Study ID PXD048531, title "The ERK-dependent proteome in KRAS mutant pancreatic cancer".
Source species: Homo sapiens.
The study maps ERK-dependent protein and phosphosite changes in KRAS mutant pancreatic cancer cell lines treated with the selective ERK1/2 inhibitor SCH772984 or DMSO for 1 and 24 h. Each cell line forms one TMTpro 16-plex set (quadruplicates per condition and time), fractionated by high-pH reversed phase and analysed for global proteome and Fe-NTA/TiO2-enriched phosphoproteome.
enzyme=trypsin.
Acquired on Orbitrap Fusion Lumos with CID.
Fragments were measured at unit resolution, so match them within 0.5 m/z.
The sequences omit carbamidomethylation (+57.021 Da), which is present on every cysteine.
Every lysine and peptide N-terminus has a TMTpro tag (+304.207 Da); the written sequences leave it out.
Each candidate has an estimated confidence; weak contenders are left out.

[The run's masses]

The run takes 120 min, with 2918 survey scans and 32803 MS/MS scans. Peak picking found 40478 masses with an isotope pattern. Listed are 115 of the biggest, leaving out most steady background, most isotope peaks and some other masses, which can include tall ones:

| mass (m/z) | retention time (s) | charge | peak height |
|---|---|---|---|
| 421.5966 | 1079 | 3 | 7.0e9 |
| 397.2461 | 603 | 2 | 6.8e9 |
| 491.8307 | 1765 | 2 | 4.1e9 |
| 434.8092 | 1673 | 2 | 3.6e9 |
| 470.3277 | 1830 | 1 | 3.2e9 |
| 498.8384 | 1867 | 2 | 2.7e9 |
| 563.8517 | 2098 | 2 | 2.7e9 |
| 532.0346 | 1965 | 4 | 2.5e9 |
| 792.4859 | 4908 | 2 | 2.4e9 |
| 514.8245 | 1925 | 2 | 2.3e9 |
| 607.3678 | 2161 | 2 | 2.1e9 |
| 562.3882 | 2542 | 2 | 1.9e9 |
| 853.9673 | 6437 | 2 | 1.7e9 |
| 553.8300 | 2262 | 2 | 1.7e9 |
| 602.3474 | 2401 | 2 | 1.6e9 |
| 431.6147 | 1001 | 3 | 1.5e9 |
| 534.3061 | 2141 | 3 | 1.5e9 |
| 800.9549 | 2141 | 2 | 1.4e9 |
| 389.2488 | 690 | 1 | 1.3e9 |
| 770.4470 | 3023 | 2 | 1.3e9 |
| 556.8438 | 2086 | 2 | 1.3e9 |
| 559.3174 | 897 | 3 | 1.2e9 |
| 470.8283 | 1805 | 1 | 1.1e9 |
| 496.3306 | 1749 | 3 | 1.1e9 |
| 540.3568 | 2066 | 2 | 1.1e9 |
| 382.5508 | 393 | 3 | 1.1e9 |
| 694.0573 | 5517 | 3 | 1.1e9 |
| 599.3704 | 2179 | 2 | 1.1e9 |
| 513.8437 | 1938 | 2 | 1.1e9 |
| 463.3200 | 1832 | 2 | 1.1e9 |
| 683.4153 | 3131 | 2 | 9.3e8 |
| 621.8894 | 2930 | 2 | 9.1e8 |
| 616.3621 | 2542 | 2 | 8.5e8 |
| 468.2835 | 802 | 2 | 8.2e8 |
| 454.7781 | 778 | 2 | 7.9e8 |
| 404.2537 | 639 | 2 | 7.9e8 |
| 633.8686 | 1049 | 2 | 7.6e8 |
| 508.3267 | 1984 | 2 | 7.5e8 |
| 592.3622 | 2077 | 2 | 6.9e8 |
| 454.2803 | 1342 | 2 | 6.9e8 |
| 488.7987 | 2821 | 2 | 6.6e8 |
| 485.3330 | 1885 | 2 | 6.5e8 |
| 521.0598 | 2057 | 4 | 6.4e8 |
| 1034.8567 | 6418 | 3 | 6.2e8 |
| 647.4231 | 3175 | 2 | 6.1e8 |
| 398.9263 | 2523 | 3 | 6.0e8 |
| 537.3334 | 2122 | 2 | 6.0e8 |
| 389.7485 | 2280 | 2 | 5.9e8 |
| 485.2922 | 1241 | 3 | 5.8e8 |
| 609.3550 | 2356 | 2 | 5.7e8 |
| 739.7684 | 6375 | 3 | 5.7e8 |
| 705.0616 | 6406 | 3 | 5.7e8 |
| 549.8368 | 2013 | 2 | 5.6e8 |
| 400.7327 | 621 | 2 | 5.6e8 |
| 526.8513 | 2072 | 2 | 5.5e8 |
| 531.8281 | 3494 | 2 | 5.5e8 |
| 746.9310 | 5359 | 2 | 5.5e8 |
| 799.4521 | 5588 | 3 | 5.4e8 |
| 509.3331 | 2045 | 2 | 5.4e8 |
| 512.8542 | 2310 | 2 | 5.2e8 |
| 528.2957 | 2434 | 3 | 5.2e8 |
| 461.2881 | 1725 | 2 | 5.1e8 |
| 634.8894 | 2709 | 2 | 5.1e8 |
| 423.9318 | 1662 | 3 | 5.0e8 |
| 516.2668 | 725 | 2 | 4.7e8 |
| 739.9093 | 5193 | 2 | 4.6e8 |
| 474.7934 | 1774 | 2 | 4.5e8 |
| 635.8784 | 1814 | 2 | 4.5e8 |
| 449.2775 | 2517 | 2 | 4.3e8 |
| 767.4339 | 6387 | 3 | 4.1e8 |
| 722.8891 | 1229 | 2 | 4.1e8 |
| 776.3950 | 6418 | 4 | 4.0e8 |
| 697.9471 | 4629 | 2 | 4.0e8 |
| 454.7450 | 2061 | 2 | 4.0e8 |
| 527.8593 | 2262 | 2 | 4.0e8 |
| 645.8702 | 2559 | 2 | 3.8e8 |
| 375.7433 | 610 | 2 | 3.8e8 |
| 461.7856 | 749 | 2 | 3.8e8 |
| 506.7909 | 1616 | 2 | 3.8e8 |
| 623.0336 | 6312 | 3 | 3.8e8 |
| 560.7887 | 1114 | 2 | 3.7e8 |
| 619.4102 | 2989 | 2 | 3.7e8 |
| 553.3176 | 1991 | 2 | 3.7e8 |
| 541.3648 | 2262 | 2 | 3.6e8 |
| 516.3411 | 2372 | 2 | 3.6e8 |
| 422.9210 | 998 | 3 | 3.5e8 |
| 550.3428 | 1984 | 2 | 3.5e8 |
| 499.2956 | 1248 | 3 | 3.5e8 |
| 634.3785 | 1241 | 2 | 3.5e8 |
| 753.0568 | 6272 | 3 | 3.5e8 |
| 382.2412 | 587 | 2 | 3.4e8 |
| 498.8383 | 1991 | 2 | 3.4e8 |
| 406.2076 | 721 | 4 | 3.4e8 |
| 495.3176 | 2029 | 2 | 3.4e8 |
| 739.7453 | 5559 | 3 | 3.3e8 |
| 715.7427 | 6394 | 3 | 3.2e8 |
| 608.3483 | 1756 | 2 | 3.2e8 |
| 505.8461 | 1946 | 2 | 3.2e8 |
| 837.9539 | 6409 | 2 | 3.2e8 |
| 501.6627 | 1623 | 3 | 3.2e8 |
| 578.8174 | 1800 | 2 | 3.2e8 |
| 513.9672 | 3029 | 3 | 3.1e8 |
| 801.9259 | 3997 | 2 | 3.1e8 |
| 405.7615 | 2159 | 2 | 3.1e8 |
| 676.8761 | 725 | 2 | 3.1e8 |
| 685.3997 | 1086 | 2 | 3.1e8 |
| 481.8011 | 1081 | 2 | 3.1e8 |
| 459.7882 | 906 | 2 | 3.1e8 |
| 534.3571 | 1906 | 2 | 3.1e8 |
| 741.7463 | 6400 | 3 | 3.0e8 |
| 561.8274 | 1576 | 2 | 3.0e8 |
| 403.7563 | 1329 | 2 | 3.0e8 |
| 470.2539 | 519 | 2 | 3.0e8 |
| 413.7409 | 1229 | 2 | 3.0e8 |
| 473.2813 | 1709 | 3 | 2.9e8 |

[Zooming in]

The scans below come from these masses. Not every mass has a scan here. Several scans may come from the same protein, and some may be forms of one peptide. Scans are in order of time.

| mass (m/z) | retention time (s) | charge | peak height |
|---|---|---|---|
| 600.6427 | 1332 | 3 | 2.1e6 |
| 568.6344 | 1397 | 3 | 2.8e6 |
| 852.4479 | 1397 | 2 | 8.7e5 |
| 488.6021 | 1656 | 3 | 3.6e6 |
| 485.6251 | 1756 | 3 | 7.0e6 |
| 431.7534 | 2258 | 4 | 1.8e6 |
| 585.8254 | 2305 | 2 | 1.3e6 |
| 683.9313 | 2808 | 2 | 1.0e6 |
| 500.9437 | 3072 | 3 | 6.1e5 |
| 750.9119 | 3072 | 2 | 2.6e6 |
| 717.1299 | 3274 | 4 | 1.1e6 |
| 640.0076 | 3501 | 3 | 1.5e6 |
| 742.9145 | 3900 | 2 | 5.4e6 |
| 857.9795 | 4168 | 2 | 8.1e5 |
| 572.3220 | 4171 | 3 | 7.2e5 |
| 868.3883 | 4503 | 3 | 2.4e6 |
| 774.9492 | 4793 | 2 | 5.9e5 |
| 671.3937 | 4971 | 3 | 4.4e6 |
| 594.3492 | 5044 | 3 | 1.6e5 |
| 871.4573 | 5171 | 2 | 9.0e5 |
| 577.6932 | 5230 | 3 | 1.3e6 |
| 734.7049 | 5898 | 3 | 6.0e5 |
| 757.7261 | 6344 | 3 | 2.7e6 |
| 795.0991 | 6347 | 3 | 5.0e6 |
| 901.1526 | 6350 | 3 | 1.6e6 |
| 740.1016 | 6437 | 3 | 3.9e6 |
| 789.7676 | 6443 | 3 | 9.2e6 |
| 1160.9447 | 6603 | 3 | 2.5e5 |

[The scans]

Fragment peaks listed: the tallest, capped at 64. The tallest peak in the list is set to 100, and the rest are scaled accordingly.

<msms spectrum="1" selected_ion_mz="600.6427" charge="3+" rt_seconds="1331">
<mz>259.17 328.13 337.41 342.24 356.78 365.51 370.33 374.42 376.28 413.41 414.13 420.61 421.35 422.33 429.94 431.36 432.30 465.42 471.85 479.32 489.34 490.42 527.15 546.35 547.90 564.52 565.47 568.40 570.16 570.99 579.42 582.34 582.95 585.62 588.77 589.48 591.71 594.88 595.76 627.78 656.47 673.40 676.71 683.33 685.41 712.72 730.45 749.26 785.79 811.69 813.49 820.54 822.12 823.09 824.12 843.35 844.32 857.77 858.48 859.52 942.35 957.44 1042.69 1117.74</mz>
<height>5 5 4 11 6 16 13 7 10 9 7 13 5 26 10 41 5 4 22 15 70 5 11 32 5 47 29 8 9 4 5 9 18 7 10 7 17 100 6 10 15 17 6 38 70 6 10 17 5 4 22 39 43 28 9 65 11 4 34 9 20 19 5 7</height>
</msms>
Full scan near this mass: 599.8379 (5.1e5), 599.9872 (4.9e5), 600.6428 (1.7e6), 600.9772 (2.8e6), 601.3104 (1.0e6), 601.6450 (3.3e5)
Top hit: ALPSGQVCHDQQR - near certain
Peak labels: y5++ at 342.24; b1+ at 376.28; y6++ at 422.33; b6++ at 429.94; y3+ at 431.36; y3+ isotope at 432.30; y7++ at 471.85; b7++ at 479.32; b2+ at 489.34; b2+ isotope at 490.42; y4+ at 546.35; y9++ at 564.52; b3-H2O+ at 568.40; precursor-H2O+++ at 594.88; b9++ at 627.78; y11++ at 656.47; b4+ at 673.40; y5+ at 683.33; b10++ at 685.41; y12++ at 712.72; b5+ at 730.45; b11++ at 749.26; b12++ at 813.49; y6+ at 843.35; y6+ isotope at 844.32; b6+ at 858.48; b6+ isotope at 859.52; y7+ at 942.35; b7+ at 957.44; b8+ at 1117.74

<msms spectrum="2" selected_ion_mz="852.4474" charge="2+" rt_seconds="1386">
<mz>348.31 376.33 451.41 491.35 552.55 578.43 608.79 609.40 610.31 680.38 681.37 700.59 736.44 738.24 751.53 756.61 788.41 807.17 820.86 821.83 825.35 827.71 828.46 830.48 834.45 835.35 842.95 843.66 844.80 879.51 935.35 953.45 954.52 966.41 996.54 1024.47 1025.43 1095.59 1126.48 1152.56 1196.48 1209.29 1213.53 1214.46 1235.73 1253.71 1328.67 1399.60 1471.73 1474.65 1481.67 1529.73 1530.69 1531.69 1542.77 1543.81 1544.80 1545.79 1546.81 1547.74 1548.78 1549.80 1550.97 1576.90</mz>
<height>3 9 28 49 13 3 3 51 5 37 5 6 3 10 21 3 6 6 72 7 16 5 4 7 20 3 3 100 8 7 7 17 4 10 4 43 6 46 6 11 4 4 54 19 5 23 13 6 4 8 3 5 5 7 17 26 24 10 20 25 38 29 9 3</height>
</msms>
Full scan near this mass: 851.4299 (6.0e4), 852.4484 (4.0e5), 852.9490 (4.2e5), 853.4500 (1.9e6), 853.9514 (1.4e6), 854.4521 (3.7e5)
Top hit: ADSCSQAAGTK - near certain
Peak labels: a1+ at 348.31; b1+ at 376.33; y1+ at 451.41; b2+ at 491.35; y2+ at 552.55; b3+ at 578.43; y3+ at 609.40; y3+ isotope at 610.31; y4+ at 680.38; y4+ isotope at 681.37; b4+ at 738.24; y5+ at 751.53; b5+ at 825.35; precursor-H2O++ at 843.66; y6+ at 879.51; b6-H2O+ at 935.35; b6+ at 953.45; b6+ isotope at 954.52; y7+ at 966.41; a7+ at 996.54; b7+ at 1024.47; b7+ isotope at 1025.43; b8+ at 1095.59; y8+ at 1126.48; b9+ at 1152.56; y9-NH3+ at 1196.48; y9+ at 1213.53; y9+ isotope at 1214.46; b10-H2O+ at 1235.73; b10+ at 1253.71; y10+ at 1328.67

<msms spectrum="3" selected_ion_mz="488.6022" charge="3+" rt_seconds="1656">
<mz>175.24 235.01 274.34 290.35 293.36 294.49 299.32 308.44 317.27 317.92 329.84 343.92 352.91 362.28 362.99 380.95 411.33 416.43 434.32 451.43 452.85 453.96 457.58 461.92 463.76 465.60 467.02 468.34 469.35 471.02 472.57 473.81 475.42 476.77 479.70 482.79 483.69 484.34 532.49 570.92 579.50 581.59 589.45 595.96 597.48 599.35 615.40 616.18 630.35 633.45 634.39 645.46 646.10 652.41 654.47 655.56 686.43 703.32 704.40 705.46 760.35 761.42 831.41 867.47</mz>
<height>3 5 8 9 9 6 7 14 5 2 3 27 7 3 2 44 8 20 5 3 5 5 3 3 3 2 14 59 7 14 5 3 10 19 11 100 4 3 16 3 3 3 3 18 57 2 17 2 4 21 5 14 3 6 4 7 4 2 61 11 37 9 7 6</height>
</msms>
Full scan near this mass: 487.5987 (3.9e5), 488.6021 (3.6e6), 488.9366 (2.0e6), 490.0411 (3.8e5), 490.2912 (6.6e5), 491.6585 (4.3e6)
Top hit: GIGTAYEGHVR - near certain
Peak labels: y1+ at 175.24; y2+ at 274.34; y5-H2O++ at 290.35; y5++ at 299.32; b5-H2O++ at 343.92; b1+ at 362.28; y6++ at 380.95; y3+ at 411.33; y7++ at 416.43; y8++ at 467.02; y4+ at 468.34; y4+ isotope at 469.35; b2+ at 475.42; precursor-H2O+++ at 482.79; b3+ at 532.49; b9++ at 595.96; y5+ at 597.48; b4-H2O+ at 615.40; b4+ at 633.45; b4+ isotope at 634.39; b10++ at 645.46; b5+ at 704.40; b5+ isotope at 705.46; y6+ at 760.35; y6+ isotope at 761.42; y7+ at 831.41; b6+ at 867.47

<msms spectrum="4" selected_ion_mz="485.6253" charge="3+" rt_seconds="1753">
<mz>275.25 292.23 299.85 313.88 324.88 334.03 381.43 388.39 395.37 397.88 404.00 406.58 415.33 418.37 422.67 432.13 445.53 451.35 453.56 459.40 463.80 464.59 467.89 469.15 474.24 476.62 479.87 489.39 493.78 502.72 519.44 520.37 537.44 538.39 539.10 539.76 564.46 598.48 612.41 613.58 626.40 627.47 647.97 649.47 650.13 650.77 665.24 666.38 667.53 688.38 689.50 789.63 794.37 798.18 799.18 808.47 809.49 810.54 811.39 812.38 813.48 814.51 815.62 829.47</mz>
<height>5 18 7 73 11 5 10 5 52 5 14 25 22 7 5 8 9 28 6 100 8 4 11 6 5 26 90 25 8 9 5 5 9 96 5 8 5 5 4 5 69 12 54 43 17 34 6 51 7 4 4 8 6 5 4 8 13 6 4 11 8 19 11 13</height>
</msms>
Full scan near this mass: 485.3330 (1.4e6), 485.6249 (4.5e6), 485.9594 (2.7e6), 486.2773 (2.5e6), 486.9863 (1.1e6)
Top hit: LAHYQSK - near certain
Peak labels: b3++ at 313.88; b4++ at 395.37; y4++ at 415.33; b1+ at 418.37; y1+ at 451.35; b5++ at 459.40; precursor-H2O+++ at 479.87; b2+ at 489.39; b6++ at 502.72; y6++ at 519.44; y2-H2O+ at 520.37; y2+ at 538.39; a3+ at 598.48; b3+ at 626.40; b3+ isotope at 627.47; y3+ at 666.38; y3+ isotope at 667.53; y4+ at 829.47

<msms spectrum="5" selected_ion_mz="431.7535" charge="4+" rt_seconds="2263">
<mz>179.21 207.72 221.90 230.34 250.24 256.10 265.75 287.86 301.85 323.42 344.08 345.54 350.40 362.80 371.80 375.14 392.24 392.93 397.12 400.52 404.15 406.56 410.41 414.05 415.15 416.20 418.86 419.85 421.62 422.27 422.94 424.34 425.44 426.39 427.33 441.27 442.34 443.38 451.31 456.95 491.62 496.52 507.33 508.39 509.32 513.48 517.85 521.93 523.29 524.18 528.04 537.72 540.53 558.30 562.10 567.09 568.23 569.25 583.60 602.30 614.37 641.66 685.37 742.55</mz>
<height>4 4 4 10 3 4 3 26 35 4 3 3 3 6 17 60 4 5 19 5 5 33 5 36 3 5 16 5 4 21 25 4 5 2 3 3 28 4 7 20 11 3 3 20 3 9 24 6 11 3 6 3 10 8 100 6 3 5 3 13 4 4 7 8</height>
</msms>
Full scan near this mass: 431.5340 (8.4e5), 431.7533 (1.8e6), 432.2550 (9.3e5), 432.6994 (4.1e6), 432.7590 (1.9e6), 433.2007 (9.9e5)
Top hit: HCPLGIPHGK - near certain
Peak labels: b2++ at 301.85; y4++ at 371.80; y8+++ at 375.14; b8+++ or b4++ at 406.56; b1+ at 442.34; b1+ isotope at 443.38; y1+ at 451.31; y6++ at 456.95; b6++ at 491.62; y2+ at 508.39; y2+ isotope at 509.32; y7++ at 513.48; b7++ at 540.53; y8++ at 562.10; b2+ at 602.30; y4+ at 742.55

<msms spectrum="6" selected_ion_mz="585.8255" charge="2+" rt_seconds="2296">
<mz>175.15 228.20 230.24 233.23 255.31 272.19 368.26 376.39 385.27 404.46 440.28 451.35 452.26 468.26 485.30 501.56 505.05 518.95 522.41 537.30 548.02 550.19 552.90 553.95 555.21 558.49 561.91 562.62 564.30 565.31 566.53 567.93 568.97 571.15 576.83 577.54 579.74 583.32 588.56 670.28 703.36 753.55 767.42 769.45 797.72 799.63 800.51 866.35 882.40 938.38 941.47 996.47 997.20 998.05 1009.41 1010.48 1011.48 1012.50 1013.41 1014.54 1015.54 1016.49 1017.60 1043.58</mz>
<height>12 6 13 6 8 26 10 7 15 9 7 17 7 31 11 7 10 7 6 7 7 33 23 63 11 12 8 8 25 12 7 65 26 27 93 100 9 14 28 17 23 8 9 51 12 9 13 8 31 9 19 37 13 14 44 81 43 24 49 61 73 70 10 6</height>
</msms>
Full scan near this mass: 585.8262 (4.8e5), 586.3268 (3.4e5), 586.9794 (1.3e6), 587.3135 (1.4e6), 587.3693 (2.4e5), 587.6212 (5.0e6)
Top hit: YDSVINR - near certain
Peak labels: y1+ at 175.15; y2-NH3+ at 272.19; y3-NH3+ at 385.27; a1+ at 440.28; b1+ at 468.26; a2+ at 555.21; precursor-H2O++ at 576.83; b2+ at 583.32; y5+ at 588.56; b3+ at 670.28; y6+ at 703.36; b4+ at 769.45; b5+ at 882.40; b6+ at 996.47

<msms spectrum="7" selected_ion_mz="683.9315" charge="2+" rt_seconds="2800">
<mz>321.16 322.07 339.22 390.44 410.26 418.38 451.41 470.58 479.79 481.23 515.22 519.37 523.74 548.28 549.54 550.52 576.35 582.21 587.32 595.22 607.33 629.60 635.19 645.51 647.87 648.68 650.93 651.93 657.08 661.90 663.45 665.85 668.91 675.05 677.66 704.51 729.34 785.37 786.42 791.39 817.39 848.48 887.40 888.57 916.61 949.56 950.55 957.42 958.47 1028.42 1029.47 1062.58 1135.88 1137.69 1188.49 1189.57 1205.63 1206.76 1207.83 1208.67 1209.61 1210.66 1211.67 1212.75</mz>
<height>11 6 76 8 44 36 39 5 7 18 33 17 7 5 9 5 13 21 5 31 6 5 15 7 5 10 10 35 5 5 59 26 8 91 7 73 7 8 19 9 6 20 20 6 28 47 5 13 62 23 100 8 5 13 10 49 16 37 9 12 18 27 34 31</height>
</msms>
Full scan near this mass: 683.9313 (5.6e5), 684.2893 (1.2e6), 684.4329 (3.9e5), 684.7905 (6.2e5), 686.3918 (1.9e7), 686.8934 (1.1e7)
Top hit: LTGSPGVK - near certain
Peak labels: a1+ at 390.44; b1+ at 418.38; y1+ at 451.41; b2+ at 519.37; a3+ at 548.28; b3+ at 576.35; y3+ at 607.33; b4-H2O+ at 645.51; b4+ at 663.45; precursor-H2O++ at 675.05; y4+ at 704.51; y5+ at 791.39; b6+ at 817.39; y6+ at 848.48; b7+ at 916.61; y7+ at 949.56; y7+ isotope at 950.55

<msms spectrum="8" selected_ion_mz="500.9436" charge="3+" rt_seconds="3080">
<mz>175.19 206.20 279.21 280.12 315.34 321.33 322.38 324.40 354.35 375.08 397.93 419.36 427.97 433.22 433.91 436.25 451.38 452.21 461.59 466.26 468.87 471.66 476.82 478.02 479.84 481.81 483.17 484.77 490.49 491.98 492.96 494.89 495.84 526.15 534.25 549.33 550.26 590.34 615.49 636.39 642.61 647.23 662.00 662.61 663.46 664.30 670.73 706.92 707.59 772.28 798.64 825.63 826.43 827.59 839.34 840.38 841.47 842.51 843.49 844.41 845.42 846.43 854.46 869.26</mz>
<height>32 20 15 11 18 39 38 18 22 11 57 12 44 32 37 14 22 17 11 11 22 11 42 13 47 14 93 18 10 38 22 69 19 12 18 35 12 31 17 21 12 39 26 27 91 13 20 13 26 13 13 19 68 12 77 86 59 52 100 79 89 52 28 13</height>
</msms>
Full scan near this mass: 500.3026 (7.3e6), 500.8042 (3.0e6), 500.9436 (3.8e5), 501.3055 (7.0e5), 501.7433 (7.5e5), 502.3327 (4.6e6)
Top hit: QTLFASQVM[Oxidation]R - near certain
Peak labels: y1+ at 175.19; y6++ at 354.35; y7++ at 427.97; b1+ or b5++ at 433.22; b6++ at 476.82; b2+ at 534.25; y4+ at 549.33; y4+ isotope at 550.26; b8++ at 590.34; y5+ at 636.39; y7+ at 854.46

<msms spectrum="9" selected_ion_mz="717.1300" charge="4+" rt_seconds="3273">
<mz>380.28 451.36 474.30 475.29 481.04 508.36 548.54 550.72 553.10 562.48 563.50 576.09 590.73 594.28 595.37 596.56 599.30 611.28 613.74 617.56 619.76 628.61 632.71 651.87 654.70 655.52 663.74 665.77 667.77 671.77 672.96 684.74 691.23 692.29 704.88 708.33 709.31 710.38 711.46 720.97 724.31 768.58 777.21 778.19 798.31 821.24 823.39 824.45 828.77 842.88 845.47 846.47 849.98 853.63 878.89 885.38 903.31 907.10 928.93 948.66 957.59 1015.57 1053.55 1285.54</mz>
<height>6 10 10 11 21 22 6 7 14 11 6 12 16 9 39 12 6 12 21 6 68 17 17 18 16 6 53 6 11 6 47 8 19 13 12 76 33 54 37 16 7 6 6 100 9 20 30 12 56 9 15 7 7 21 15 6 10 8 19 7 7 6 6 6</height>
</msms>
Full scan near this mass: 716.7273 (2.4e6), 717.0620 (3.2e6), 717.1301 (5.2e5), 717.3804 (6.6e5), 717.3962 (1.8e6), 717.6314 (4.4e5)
Top hit: KGEGYSNPNEGATVEIHLEGR - near certain
Peak labels: y4+ at 474.30; y5-NH3+ at 594.28; y5+ at 611.28; b7++ at 672.96; y20+++ at 710.38; y6+ at 724.31; b17+++ at 798.31; b10++ at 842.88; y7+ or y16-NH3++ at 853.63; b19+++ at 878.89; b12++ at 907.10; b13-H2O++ at 948.66; b13++ at 957.59; y9+ at 1053.55

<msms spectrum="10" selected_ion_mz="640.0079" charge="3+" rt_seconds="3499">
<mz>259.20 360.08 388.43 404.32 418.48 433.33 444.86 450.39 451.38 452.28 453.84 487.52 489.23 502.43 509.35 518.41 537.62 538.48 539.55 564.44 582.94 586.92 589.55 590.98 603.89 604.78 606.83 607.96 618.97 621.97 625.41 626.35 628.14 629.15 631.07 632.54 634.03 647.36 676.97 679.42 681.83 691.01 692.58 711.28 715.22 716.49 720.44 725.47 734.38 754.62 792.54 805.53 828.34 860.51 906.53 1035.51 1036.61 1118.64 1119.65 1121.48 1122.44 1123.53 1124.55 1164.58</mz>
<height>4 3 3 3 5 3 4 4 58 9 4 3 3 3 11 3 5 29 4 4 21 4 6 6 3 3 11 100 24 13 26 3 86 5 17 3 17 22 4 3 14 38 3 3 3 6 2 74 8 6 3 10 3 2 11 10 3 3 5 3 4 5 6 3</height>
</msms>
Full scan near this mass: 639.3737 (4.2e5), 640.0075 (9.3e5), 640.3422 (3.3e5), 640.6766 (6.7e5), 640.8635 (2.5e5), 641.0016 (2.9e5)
Top hit: ICNLTEEESSK - near certain
Peak labels: b1+ at 418.48; y1+ at 451.38; y1+ isotope at 452.28; b5++ at 453.84; b6-H2O++ at 509.35; b6++ at 518.41; y2+ at 538.48; y2+ isotope at 539.55; b7++ at 582.94; y3+ at 625.41; y3+ isotope at 626.35; precursor-H2O+++ at 634.03; b8++ at 647.36; b9-H2O++ at 681.83; b9++ at 691.01; b10-H2O++ at 725.47; b10++ at 734.38; y4+ at 754.62; b4+ at 805.53; b5+ at 906.53; b6+ at 1035.51; b6+ isotope at 1036.61; b7+ at 1164.58

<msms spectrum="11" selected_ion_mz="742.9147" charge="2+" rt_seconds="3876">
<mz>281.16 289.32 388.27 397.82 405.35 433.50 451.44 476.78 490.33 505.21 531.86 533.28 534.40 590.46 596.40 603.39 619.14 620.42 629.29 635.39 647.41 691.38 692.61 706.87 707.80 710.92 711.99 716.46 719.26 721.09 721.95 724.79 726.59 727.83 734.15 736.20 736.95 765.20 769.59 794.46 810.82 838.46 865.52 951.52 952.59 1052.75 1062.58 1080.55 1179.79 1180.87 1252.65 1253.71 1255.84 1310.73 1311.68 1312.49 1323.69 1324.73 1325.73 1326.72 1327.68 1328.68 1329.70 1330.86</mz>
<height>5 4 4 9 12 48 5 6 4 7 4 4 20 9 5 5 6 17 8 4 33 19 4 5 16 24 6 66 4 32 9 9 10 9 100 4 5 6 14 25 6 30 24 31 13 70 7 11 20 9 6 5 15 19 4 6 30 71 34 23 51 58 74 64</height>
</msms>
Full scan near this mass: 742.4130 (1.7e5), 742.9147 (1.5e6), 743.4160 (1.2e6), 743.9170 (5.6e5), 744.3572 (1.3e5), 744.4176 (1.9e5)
Relative to scan 8, the neutral mass is about 15.99 Da lighter. Shared peaks include scan 8's b2+. Moved by the same mass: scan 8's y4+ to 533.28, y5+ to 620.42, y7+ to 838.46.
Top hit: QTLFASQVMR - near certain
Peak labels: y3-NH3+ at 388.27; a1+ or y3+ at 405.35; b1+ at 433.50; y4+ at 533.28; b2+ at 534.40; y5-NH3+ at 603.39; y5+ at 620.42; b3-H2O+ at 629.29; b3+ at 647.41; y6+ at 691.38; precursor-H2O++ at 734.15; b4+ at 794.46; y7+ at 838.46; b5+ at 865.52; y8+ at 951.52; b6+ at 952.59; y9+ at 1052.75; b7-H2O+ at 1062.58; b7+ at 1080.55; b8+ at 1179.79; b8+ isotope at 1180.87; b9+ at 1310.73; b9+ isotope at 1311.68

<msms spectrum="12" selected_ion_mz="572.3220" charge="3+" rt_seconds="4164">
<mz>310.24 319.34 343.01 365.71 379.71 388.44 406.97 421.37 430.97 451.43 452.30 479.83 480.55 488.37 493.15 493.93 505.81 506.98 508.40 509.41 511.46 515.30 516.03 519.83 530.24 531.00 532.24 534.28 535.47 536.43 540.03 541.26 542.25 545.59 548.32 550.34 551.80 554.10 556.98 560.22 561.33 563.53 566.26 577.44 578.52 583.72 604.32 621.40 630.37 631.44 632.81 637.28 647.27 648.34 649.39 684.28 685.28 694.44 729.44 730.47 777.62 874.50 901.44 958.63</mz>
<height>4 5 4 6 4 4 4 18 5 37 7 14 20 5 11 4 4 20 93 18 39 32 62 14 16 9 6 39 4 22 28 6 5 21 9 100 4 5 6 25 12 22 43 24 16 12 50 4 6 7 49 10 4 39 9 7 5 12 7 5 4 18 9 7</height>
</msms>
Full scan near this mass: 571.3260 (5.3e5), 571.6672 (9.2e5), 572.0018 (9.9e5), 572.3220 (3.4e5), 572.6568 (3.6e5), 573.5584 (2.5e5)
Top hit: ETLPEFGEGK - near certain
Peak labels: y5++ at 421.37; y1+ at 451.43; y1+ isotope at 452.30; y2+ at 508.40; y2+ isotope at 509.41; b6++ at 511.46; y7++ at 534.28; b7++ at 540.03; precursor-H2O+++ at 566.26; b8++ at 604.32; b3-H2O+ at 630.37; b9++ at 632.81; y3+ at 637.28; b3+ at 648.34; b3+ isotope at 649.39; y4+ at 694.44; b5+ at 874.50

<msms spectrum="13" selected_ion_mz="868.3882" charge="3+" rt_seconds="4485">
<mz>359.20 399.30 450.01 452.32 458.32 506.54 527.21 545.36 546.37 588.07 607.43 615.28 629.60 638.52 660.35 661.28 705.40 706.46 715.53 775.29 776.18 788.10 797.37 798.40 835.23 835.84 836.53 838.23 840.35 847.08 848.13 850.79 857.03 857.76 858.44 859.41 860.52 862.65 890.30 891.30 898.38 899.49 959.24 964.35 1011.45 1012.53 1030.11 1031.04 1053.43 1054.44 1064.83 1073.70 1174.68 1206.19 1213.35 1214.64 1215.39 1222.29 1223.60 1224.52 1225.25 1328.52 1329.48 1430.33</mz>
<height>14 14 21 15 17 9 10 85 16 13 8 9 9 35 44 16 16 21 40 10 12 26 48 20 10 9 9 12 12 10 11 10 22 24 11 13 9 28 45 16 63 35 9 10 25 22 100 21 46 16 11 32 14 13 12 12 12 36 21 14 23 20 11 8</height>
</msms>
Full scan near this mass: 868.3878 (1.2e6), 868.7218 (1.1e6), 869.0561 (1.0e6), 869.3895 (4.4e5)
Top hit: FYCDYCDTYLTHDSPSVR - near certain
Peak labels: y7++ at 399.30; b1+ at 452.32; y4+ at 458.32; y9++ at 506.54; y5-H2O+ or b5++ at 527.21; y5+ at 545.36; y5+ isotope at 546.37; y10++ at 588.07; b2+ at 615.28; y11++ at 638.52; y6+ at 660.35; y6+ isotope at 661.28; b3+ at 775.29; y7+ at 797.37; y7+ isotope at 798.40; precursor-H2O+++ at 862.65; b4+ at 890.30; b4+ isotope at 891.30; y8+ at 898.38; y8+ isotope at 899.49; y9+ at 1011.45; b13++ at 1030.11; b5+ at 1053.43; b5+ isotope at 1054.44; b14++ at 1073.70; y10+ at 1174.68; b17-H2O++ at 1206.19; b6+ at 1213.35; b7+ at 1328.52; b7+ isotope at 1329.48

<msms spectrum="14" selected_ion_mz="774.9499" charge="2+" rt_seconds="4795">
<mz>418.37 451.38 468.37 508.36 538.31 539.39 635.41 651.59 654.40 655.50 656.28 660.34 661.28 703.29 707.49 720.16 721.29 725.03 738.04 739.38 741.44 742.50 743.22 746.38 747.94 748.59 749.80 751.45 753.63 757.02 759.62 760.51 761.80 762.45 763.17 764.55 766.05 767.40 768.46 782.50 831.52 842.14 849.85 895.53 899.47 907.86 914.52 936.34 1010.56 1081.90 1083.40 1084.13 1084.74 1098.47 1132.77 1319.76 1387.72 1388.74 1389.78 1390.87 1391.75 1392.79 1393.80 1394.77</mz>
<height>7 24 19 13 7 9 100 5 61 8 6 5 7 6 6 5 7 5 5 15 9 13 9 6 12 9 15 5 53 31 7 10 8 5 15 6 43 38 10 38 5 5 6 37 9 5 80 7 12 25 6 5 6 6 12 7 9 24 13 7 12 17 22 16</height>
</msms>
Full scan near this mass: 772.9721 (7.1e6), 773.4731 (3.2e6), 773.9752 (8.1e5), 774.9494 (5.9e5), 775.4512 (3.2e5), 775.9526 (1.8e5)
Top hit: YADIFPSK - near certain
Peak labels: y1+ at 451.38; b1+ at 468.37; y2+ at 538.31; b2+ at 539.39; y3+ at 635.41; b3+ at 654.40; b3+ isotope at 655.50; y4-H2O+ at 764.55; precursor-H2O++ at 766.05; b4+ at 767.40; b4+ isotope at 768.46; y4+ at 782.50; y5+ at 895.53; b5+ at 914.52; y6+ at 1010.56; b7+ at 1098.47

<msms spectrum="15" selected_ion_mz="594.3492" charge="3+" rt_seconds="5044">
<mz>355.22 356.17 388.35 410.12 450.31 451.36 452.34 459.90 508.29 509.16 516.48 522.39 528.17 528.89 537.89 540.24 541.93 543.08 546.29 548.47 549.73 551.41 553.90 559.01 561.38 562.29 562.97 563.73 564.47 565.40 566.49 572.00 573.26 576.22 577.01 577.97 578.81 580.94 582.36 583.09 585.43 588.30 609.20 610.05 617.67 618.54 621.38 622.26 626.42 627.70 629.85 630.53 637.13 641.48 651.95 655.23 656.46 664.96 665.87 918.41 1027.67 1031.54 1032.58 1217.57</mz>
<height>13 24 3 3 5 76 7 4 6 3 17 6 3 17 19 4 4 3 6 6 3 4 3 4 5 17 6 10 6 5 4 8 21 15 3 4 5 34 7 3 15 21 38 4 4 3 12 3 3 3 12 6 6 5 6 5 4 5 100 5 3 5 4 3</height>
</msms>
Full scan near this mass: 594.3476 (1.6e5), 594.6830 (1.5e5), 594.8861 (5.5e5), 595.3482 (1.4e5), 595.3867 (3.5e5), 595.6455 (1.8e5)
Top hit: QLENELEGLK - very likely
Peak labels: y1+ at 451.36; y1+ isotope at 452.34; b5++ at 459.90; b6++ at 516.48; b2+ at 546.29; y7++ at 553.90; y2+ at 564.47; b7-H2O++ at 572.00; b7++ at 580.94; precursor-H2O+++ at 588.30; b8++ at 609.20; y3+ at 621.38; y3+ isotope at 622.26; b9++ at 665.87; b5+ at 918.41; b6+ at 1031.54; b6+ isotope at 1032.58; b8+ at 1217.57

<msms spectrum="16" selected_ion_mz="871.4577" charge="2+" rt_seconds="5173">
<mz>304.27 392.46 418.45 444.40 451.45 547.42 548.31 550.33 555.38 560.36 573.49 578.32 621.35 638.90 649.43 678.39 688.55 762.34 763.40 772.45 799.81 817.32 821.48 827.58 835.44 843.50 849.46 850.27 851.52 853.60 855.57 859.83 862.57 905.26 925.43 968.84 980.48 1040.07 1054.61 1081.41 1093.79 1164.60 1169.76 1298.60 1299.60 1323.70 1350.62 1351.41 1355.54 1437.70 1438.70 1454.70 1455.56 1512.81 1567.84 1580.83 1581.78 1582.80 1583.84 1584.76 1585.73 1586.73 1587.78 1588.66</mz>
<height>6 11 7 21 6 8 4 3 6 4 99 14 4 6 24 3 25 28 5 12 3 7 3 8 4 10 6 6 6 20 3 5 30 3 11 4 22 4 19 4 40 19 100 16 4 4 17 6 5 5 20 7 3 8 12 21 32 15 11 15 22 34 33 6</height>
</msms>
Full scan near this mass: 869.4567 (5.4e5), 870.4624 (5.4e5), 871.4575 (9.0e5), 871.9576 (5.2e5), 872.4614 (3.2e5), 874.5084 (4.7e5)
Top hit: SWALYEDEGVIR - near certain
Peak labels: b1+ at 392.46; y4+ at 444.40; y9++ at 547.42; a2+ at 550.33; y5-H2O+ at 555.38; b2-H2O+ at 560.36; y5+ at 573.49; b2+ at 578.32; a3+ at 621.35; b3+ at 649.43; y6+ at 688.55; b4+ at 762.34; b4+ isotope at 763.40; y7+ at 817.32; precursor-H2O++ at 862.57; b5+ at 925.43; y8+ at 980.48; b6+ at 1054.61; y9+ at 1093.79; y10+ at 1164.60; b7+ at 1169.76; b8+ at 1298.60; b8+ isotope at 1299.60; y11+ at 1350.62; b9+ at 1355.54; b10+ at 1454.70; b10+ isotope at 1455.56; b11+ at 1567.84

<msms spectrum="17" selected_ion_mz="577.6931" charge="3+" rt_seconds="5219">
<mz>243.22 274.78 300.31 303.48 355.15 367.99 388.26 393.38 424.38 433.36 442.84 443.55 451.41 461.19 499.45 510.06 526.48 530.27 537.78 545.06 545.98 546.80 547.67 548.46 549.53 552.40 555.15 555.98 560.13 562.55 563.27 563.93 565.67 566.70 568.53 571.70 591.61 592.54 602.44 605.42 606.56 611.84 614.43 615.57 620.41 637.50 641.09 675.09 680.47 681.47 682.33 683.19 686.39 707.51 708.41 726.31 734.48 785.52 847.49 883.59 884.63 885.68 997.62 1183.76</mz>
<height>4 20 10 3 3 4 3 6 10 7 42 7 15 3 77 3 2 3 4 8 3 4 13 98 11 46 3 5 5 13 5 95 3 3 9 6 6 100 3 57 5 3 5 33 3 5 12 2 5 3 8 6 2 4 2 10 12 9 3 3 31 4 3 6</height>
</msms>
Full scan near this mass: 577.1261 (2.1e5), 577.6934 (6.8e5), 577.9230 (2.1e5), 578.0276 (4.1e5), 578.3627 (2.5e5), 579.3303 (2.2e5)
Top hit: PGLNVVLEGPK - very likely
Peak labels: y2++ at 274.78; b5++ at 393.38; y5++ at 424.38; y1-H2O+ at 433.36; b6++ at 442.84; y1+ at 451.41; b7++ at 499.45; y2+ at 548.46; y2+ isotope at 549.53; b8++ at 563.93; b9++ at 592.54; y3+ at 605.42; y3+ isotope at 606.56; b10++ at 641.09; b4+ at 686.39; y4+ at 734.48; b5+ at 785.52; y5+ at 847.49; b6+ at 884.63; b6+ isotope at 885.68; b7+ at 997.62; b9+ at 1183.76

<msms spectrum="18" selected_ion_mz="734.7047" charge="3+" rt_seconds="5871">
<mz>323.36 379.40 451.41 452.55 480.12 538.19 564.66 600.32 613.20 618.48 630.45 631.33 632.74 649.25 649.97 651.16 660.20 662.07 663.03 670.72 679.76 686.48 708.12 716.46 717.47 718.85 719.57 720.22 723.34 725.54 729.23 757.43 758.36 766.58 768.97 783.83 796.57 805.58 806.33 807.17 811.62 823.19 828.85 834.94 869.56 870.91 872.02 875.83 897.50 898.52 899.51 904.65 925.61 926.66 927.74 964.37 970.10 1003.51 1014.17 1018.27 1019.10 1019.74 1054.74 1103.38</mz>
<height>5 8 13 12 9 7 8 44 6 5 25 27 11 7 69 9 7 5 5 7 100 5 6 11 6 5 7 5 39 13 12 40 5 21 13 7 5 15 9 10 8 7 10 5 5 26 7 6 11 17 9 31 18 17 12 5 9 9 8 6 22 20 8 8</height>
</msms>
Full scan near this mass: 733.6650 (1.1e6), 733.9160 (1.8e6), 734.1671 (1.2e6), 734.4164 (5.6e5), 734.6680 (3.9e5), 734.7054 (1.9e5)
Top hit: VCEFCQAVFPPSITSR - very likely
Peak labels: y7++ at 379.40; b7++ at 600.32; b8++ at 649.97; y6+ at 660.20; b9++ at 723.34; y7+ at 757.43; y7+ isotope at 758.36; y8+ at 904.65; y9+ at 1003.51

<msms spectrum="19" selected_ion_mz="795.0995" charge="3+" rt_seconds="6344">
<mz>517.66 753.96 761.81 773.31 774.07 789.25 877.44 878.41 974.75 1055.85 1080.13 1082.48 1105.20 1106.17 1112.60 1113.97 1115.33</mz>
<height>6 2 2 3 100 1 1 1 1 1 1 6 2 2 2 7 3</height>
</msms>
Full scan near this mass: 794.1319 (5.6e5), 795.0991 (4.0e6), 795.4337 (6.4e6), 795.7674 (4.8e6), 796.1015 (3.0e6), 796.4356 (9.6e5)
Top hit: M[Oxidation]APEEIIMDRPFLFVVR - toss-up / MAPEEIIM[Oxidation]DRPFLFVVR - long shot
The doubt is over which residue is modified.
Peak labels (first sequence): y8++ at 517.66; b16++ at 1105.20

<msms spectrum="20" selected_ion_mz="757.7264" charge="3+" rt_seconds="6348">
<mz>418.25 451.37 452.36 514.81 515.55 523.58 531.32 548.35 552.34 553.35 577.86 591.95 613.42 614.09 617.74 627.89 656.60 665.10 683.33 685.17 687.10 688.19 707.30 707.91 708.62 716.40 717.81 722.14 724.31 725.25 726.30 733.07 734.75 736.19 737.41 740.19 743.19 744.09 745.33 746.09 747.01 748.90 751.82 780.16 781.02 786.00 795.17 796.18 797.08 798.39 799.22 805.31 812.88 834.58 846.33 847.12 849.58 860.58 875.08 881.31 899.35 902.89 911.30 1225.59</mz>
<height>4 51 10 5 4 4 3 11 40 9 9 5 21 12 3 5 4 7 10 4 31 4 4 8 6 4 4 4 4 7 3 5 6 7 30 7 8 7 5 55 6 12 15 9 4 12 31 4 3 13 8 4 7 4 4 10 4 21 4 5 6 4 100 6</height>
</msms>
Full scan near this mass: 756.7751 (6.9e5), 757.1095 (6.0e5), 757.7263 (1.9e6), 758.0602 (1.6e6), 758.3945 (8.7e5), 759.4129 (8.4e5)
Top hit: LLNCSDFAFTDMTK - near certain
Peak labels: b1+ at 418.25; y1+ at 451.37; y1+ isotope at 452.36; b2+ at 531.32; y2+ at 552.34; y2+ isotope at 553.35; b7++ at 577.86; b8++ at 613.42; y3+ at 683.33; b9++ at 687.10; b10++ at 737.41; precursor-H2O+++ at 751.82; b11-H2O++ at 786.00; b11++ at 795.17; y4+ at 798.39; y4+ isotope at 799.22; b12++ at 860.58; y5+ at 899.35; b13++ at 911.30; b8+ at 1225.59

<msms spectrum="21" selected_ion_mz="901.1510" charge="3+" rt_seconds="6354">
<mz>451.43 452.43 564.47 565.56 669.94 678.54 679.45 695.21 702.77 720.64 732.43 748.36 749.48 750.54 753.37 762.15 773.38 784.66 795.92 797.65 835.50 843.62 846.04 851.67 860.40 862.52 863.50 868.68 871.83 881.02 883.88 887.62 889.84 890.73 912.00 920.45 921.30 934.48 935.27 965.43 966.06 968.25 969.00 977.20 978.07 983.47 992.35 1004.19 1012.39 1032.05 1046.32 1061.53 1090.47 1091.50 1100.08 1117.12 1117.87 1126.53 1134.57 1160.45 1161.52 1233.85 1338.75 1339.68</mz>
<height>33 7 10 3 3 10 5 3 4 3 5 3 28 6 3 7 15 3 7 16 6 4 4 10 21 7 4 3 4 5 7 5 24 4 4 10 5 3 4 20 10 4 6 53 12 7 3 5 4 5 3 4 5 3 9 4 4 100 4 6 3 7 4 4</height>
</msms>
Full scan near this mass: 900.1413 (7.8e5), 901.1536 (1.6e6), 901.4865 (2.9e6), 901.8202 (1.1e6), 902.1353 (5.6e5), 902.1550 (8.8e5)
Top hit: WETLNDAGFTTANNIANLK - near certain
Peak labels: y1+ at 451.43; y1+ isotope at 452.43; y2+ at 564.47; y2+ isotope at 565.56; b9++ at 669.94; y3+ at 678.54; y3+ isotope at 679.45; y4+ at 749.48; y4+ isotope at 750.54; y12++ at 784.66; b12-H2O++ at 797.65; y5+ at 862.52; b14++ at 920.45; b15++ at 977.20; b18++ at 1126.53; b7+ at 1134.57; b9+ at 1338.75; b9+ isotope at 1339.68

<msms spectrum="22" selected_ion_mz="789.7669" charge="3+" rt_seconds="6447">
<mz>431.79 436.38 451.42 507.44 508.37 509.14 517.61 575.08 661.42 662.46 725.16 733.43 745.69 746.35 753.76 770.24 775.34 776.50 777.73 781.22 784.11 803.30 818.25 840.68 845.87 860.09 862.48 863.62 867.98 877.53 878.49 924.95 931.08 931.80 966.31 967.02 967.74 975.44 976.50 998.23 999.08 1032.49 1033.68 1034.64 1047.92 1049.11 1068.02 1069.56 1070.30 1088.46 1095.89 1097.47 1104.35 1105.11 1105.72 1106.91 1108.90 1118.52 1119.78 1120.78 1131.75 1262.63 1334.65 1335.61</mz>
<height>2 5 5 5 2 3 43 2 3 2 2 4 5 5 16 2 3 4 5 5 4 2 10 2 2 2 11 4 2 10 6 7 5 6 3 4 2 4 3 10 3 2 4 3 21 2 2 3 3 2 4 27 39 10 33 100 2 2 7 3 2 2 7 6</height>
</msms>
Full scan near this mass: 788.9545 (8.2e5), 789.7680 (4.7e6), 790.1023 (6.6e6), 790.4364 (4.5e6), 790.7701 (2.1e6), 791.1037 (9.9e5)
Top hit: MAPEEIIMDRPFLFVVR - near certain
Peak labels: b1+ at 436.38; b2+ at 507.44; b2+ isotope at 508.37; y8++ at 517.61; b4+ at 733.43; y12++ at 753.76; y13++ at 818.25; b5+ at 862.48; b5+ isotope at 863.62; b12++ at 867.98; y7+ at 877.53; y7+ isotope at 878.49; y15++ at 931.08; b6+ at 975.44; b6+ isotope at 976.50; b14++ at 998.23; y8+ at 1033.68; y8+ isotope at 1034.64; b15++ at 1047.92; b16++ at 1097.47; b9+ at 1334.65; b9+ isotope at 1335.61

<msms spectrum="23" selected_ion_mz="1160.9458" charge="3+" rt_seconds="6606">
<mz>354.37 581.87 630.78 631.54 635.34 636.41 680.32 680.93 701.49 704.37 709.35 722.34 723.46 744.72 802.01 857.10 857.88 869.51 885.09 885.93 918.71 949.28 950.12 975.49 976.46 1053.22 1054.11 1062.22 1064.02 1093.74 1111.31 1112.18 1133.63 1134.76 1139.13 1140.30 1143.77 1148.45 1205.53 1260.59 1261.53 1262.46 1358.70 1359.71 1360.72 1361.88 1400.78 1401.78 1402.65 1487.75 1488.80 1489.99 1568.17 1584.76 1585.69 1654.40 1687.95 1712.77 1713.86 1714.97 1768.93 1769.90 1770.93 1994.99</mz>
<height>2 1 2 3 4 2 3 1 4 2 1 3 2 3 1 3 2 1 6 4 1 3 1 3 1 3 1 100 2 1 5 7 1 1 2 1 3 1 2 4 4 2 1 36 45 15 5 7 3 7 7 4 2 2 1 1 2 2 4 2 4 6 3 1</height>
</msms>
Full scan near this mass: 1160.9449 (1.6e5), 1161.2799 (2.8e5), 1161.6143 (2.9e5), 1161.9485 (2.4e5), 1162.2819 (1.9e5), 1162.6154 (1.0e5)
Top hit: QLYCYEVVPQQPALSPVTQCVLESVLR - very likely
Peak labels: b8++ at 680.32; b3+ at 709.35; y13++ at 744.72; y16++ at 885.09; y17++ at 949.28; y8+ at 975.49; y8+ isotope at 976.46; y20++ at 1111.31; b7+ at 1260.59; b8+ at 1359.71; y12+ at 1400.78; y13+ at 1487.75; y13+ isotope at 1488.80; b10+ at 1584.76; b10+ isotope at 1585.69; b11+ at 1712.77; y16+ at 1768.93

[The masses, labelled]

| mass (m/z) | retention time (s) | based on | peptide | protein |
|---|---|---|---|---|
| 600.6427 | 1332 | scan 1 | ALPSGQVCHDQQR | NCKIPSD |
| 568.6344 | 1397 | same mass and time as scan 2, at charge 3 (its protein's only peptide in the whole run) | ADSCSQAAGTK | SCAF1 (rests on one peptide) |
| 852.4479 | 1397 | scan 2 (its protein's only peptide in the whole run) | ADSCSQAAGTK | SCAF1 (rests on one peptide) |
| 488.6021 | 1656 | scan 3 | GIGTAYEGHVR | CDC42BPA |
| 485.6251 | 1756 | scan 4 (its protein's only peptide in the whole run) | LAHYQSK | ZNF346 (rests on one peptide) |
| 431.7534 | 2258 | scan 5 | HCPLGIPHGK | HEATR5A |
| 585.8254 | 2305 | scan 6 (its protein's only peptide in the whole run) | YDSVINR | PCF11 (rests on one peptide) |
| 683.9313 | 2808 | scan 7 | LTGSPGVK | HEATR5A |
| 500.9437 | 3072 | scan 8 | QTLFASQVM[Oxidation]R | NT5C2 |
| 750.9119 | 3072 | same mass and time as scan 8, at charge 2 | QTLFASQVM[Oxidation]R | NT5C2 |
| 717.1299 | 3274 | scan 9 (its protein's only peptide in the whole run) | KGEGYSNPNEGATVEIHLEGR | FKBP5 (rests on one peptide) |
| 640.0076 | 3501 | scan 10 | ICNLTEEESSK | USP34 |
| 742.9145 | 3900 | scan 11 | QTLFASQVMR | NT5C2 |
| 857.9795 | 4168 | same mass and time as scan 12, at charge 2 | ETLPEFGEGK | HEATR5A |
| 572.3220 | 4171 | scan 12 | ETLPEFGEGK | HEATR5A |
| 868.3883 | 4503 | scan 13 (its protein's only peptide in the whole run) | FYCDYCDTYLTHDSPSVR | SNRPC (rests on one peptide) |
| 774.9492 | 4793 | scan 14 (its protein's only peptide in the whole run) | YADIFPSK | CIC (rests on one peptide) |
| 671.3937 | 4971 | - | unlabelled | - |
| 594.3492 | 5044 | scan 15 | QLENELEGLK | CDC42BPA |
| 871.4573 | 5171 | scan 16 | SWALYEDEGVIR | NCKIPSD |
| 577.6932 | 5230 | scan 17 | PGLNVVLEGPK | - |
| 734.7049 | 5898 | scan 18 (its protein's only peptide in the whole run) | VCEFCQAVFPPSITSR | TANK (rests on one peptide) |
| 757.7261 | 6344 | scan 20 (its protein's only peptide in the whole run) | LLNCSDFAFTDMTK | VPS33B (rests on one peptide) |
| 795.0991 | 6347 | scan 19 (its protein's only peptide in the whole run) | M[Oxidation]APEEIIMDRPFLFVVR (site uncertain) | SERPINE1 (rests on one peptide) |
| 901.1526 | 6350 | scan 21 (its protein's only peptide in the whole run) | WETLNDAGFTTANNIANLK | CINP (rests on one peptide) |
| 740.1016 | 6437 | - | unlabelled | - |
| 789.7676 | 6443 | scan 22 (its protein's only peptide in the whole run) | MAPEEIIMDRPFLFVVR | SERPINE1 (rests on one peptide) |
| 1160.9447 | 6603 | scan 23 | QLYCYEVVPQQPALSPVTQCVLESVLR | CORO7 (or a close relative) |

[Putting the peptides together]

- Scans 1 and 16: 2 peptides of NCK-interacting protein with SH3 domain (NCKIPSD, Q9NZQ3). These scans cover residues 369-381 and 400-411 of its 722 residues.
- Scans 3 and 15: 2 peptides of Serine/threonine-protein kinase MRCK alpha (CDC42BPA, Q5VT25). These scans cover residues 658-667 and 1080-1090 of its 1732 residues.
- Scans 5, 7 and 12: 3 peptides of HEAT repeat-containing protein 5A (HEATR5A, Q86XA9). These scans cover residues 515-524, 1658-1667 and 1701-1708 of its 2040 residues.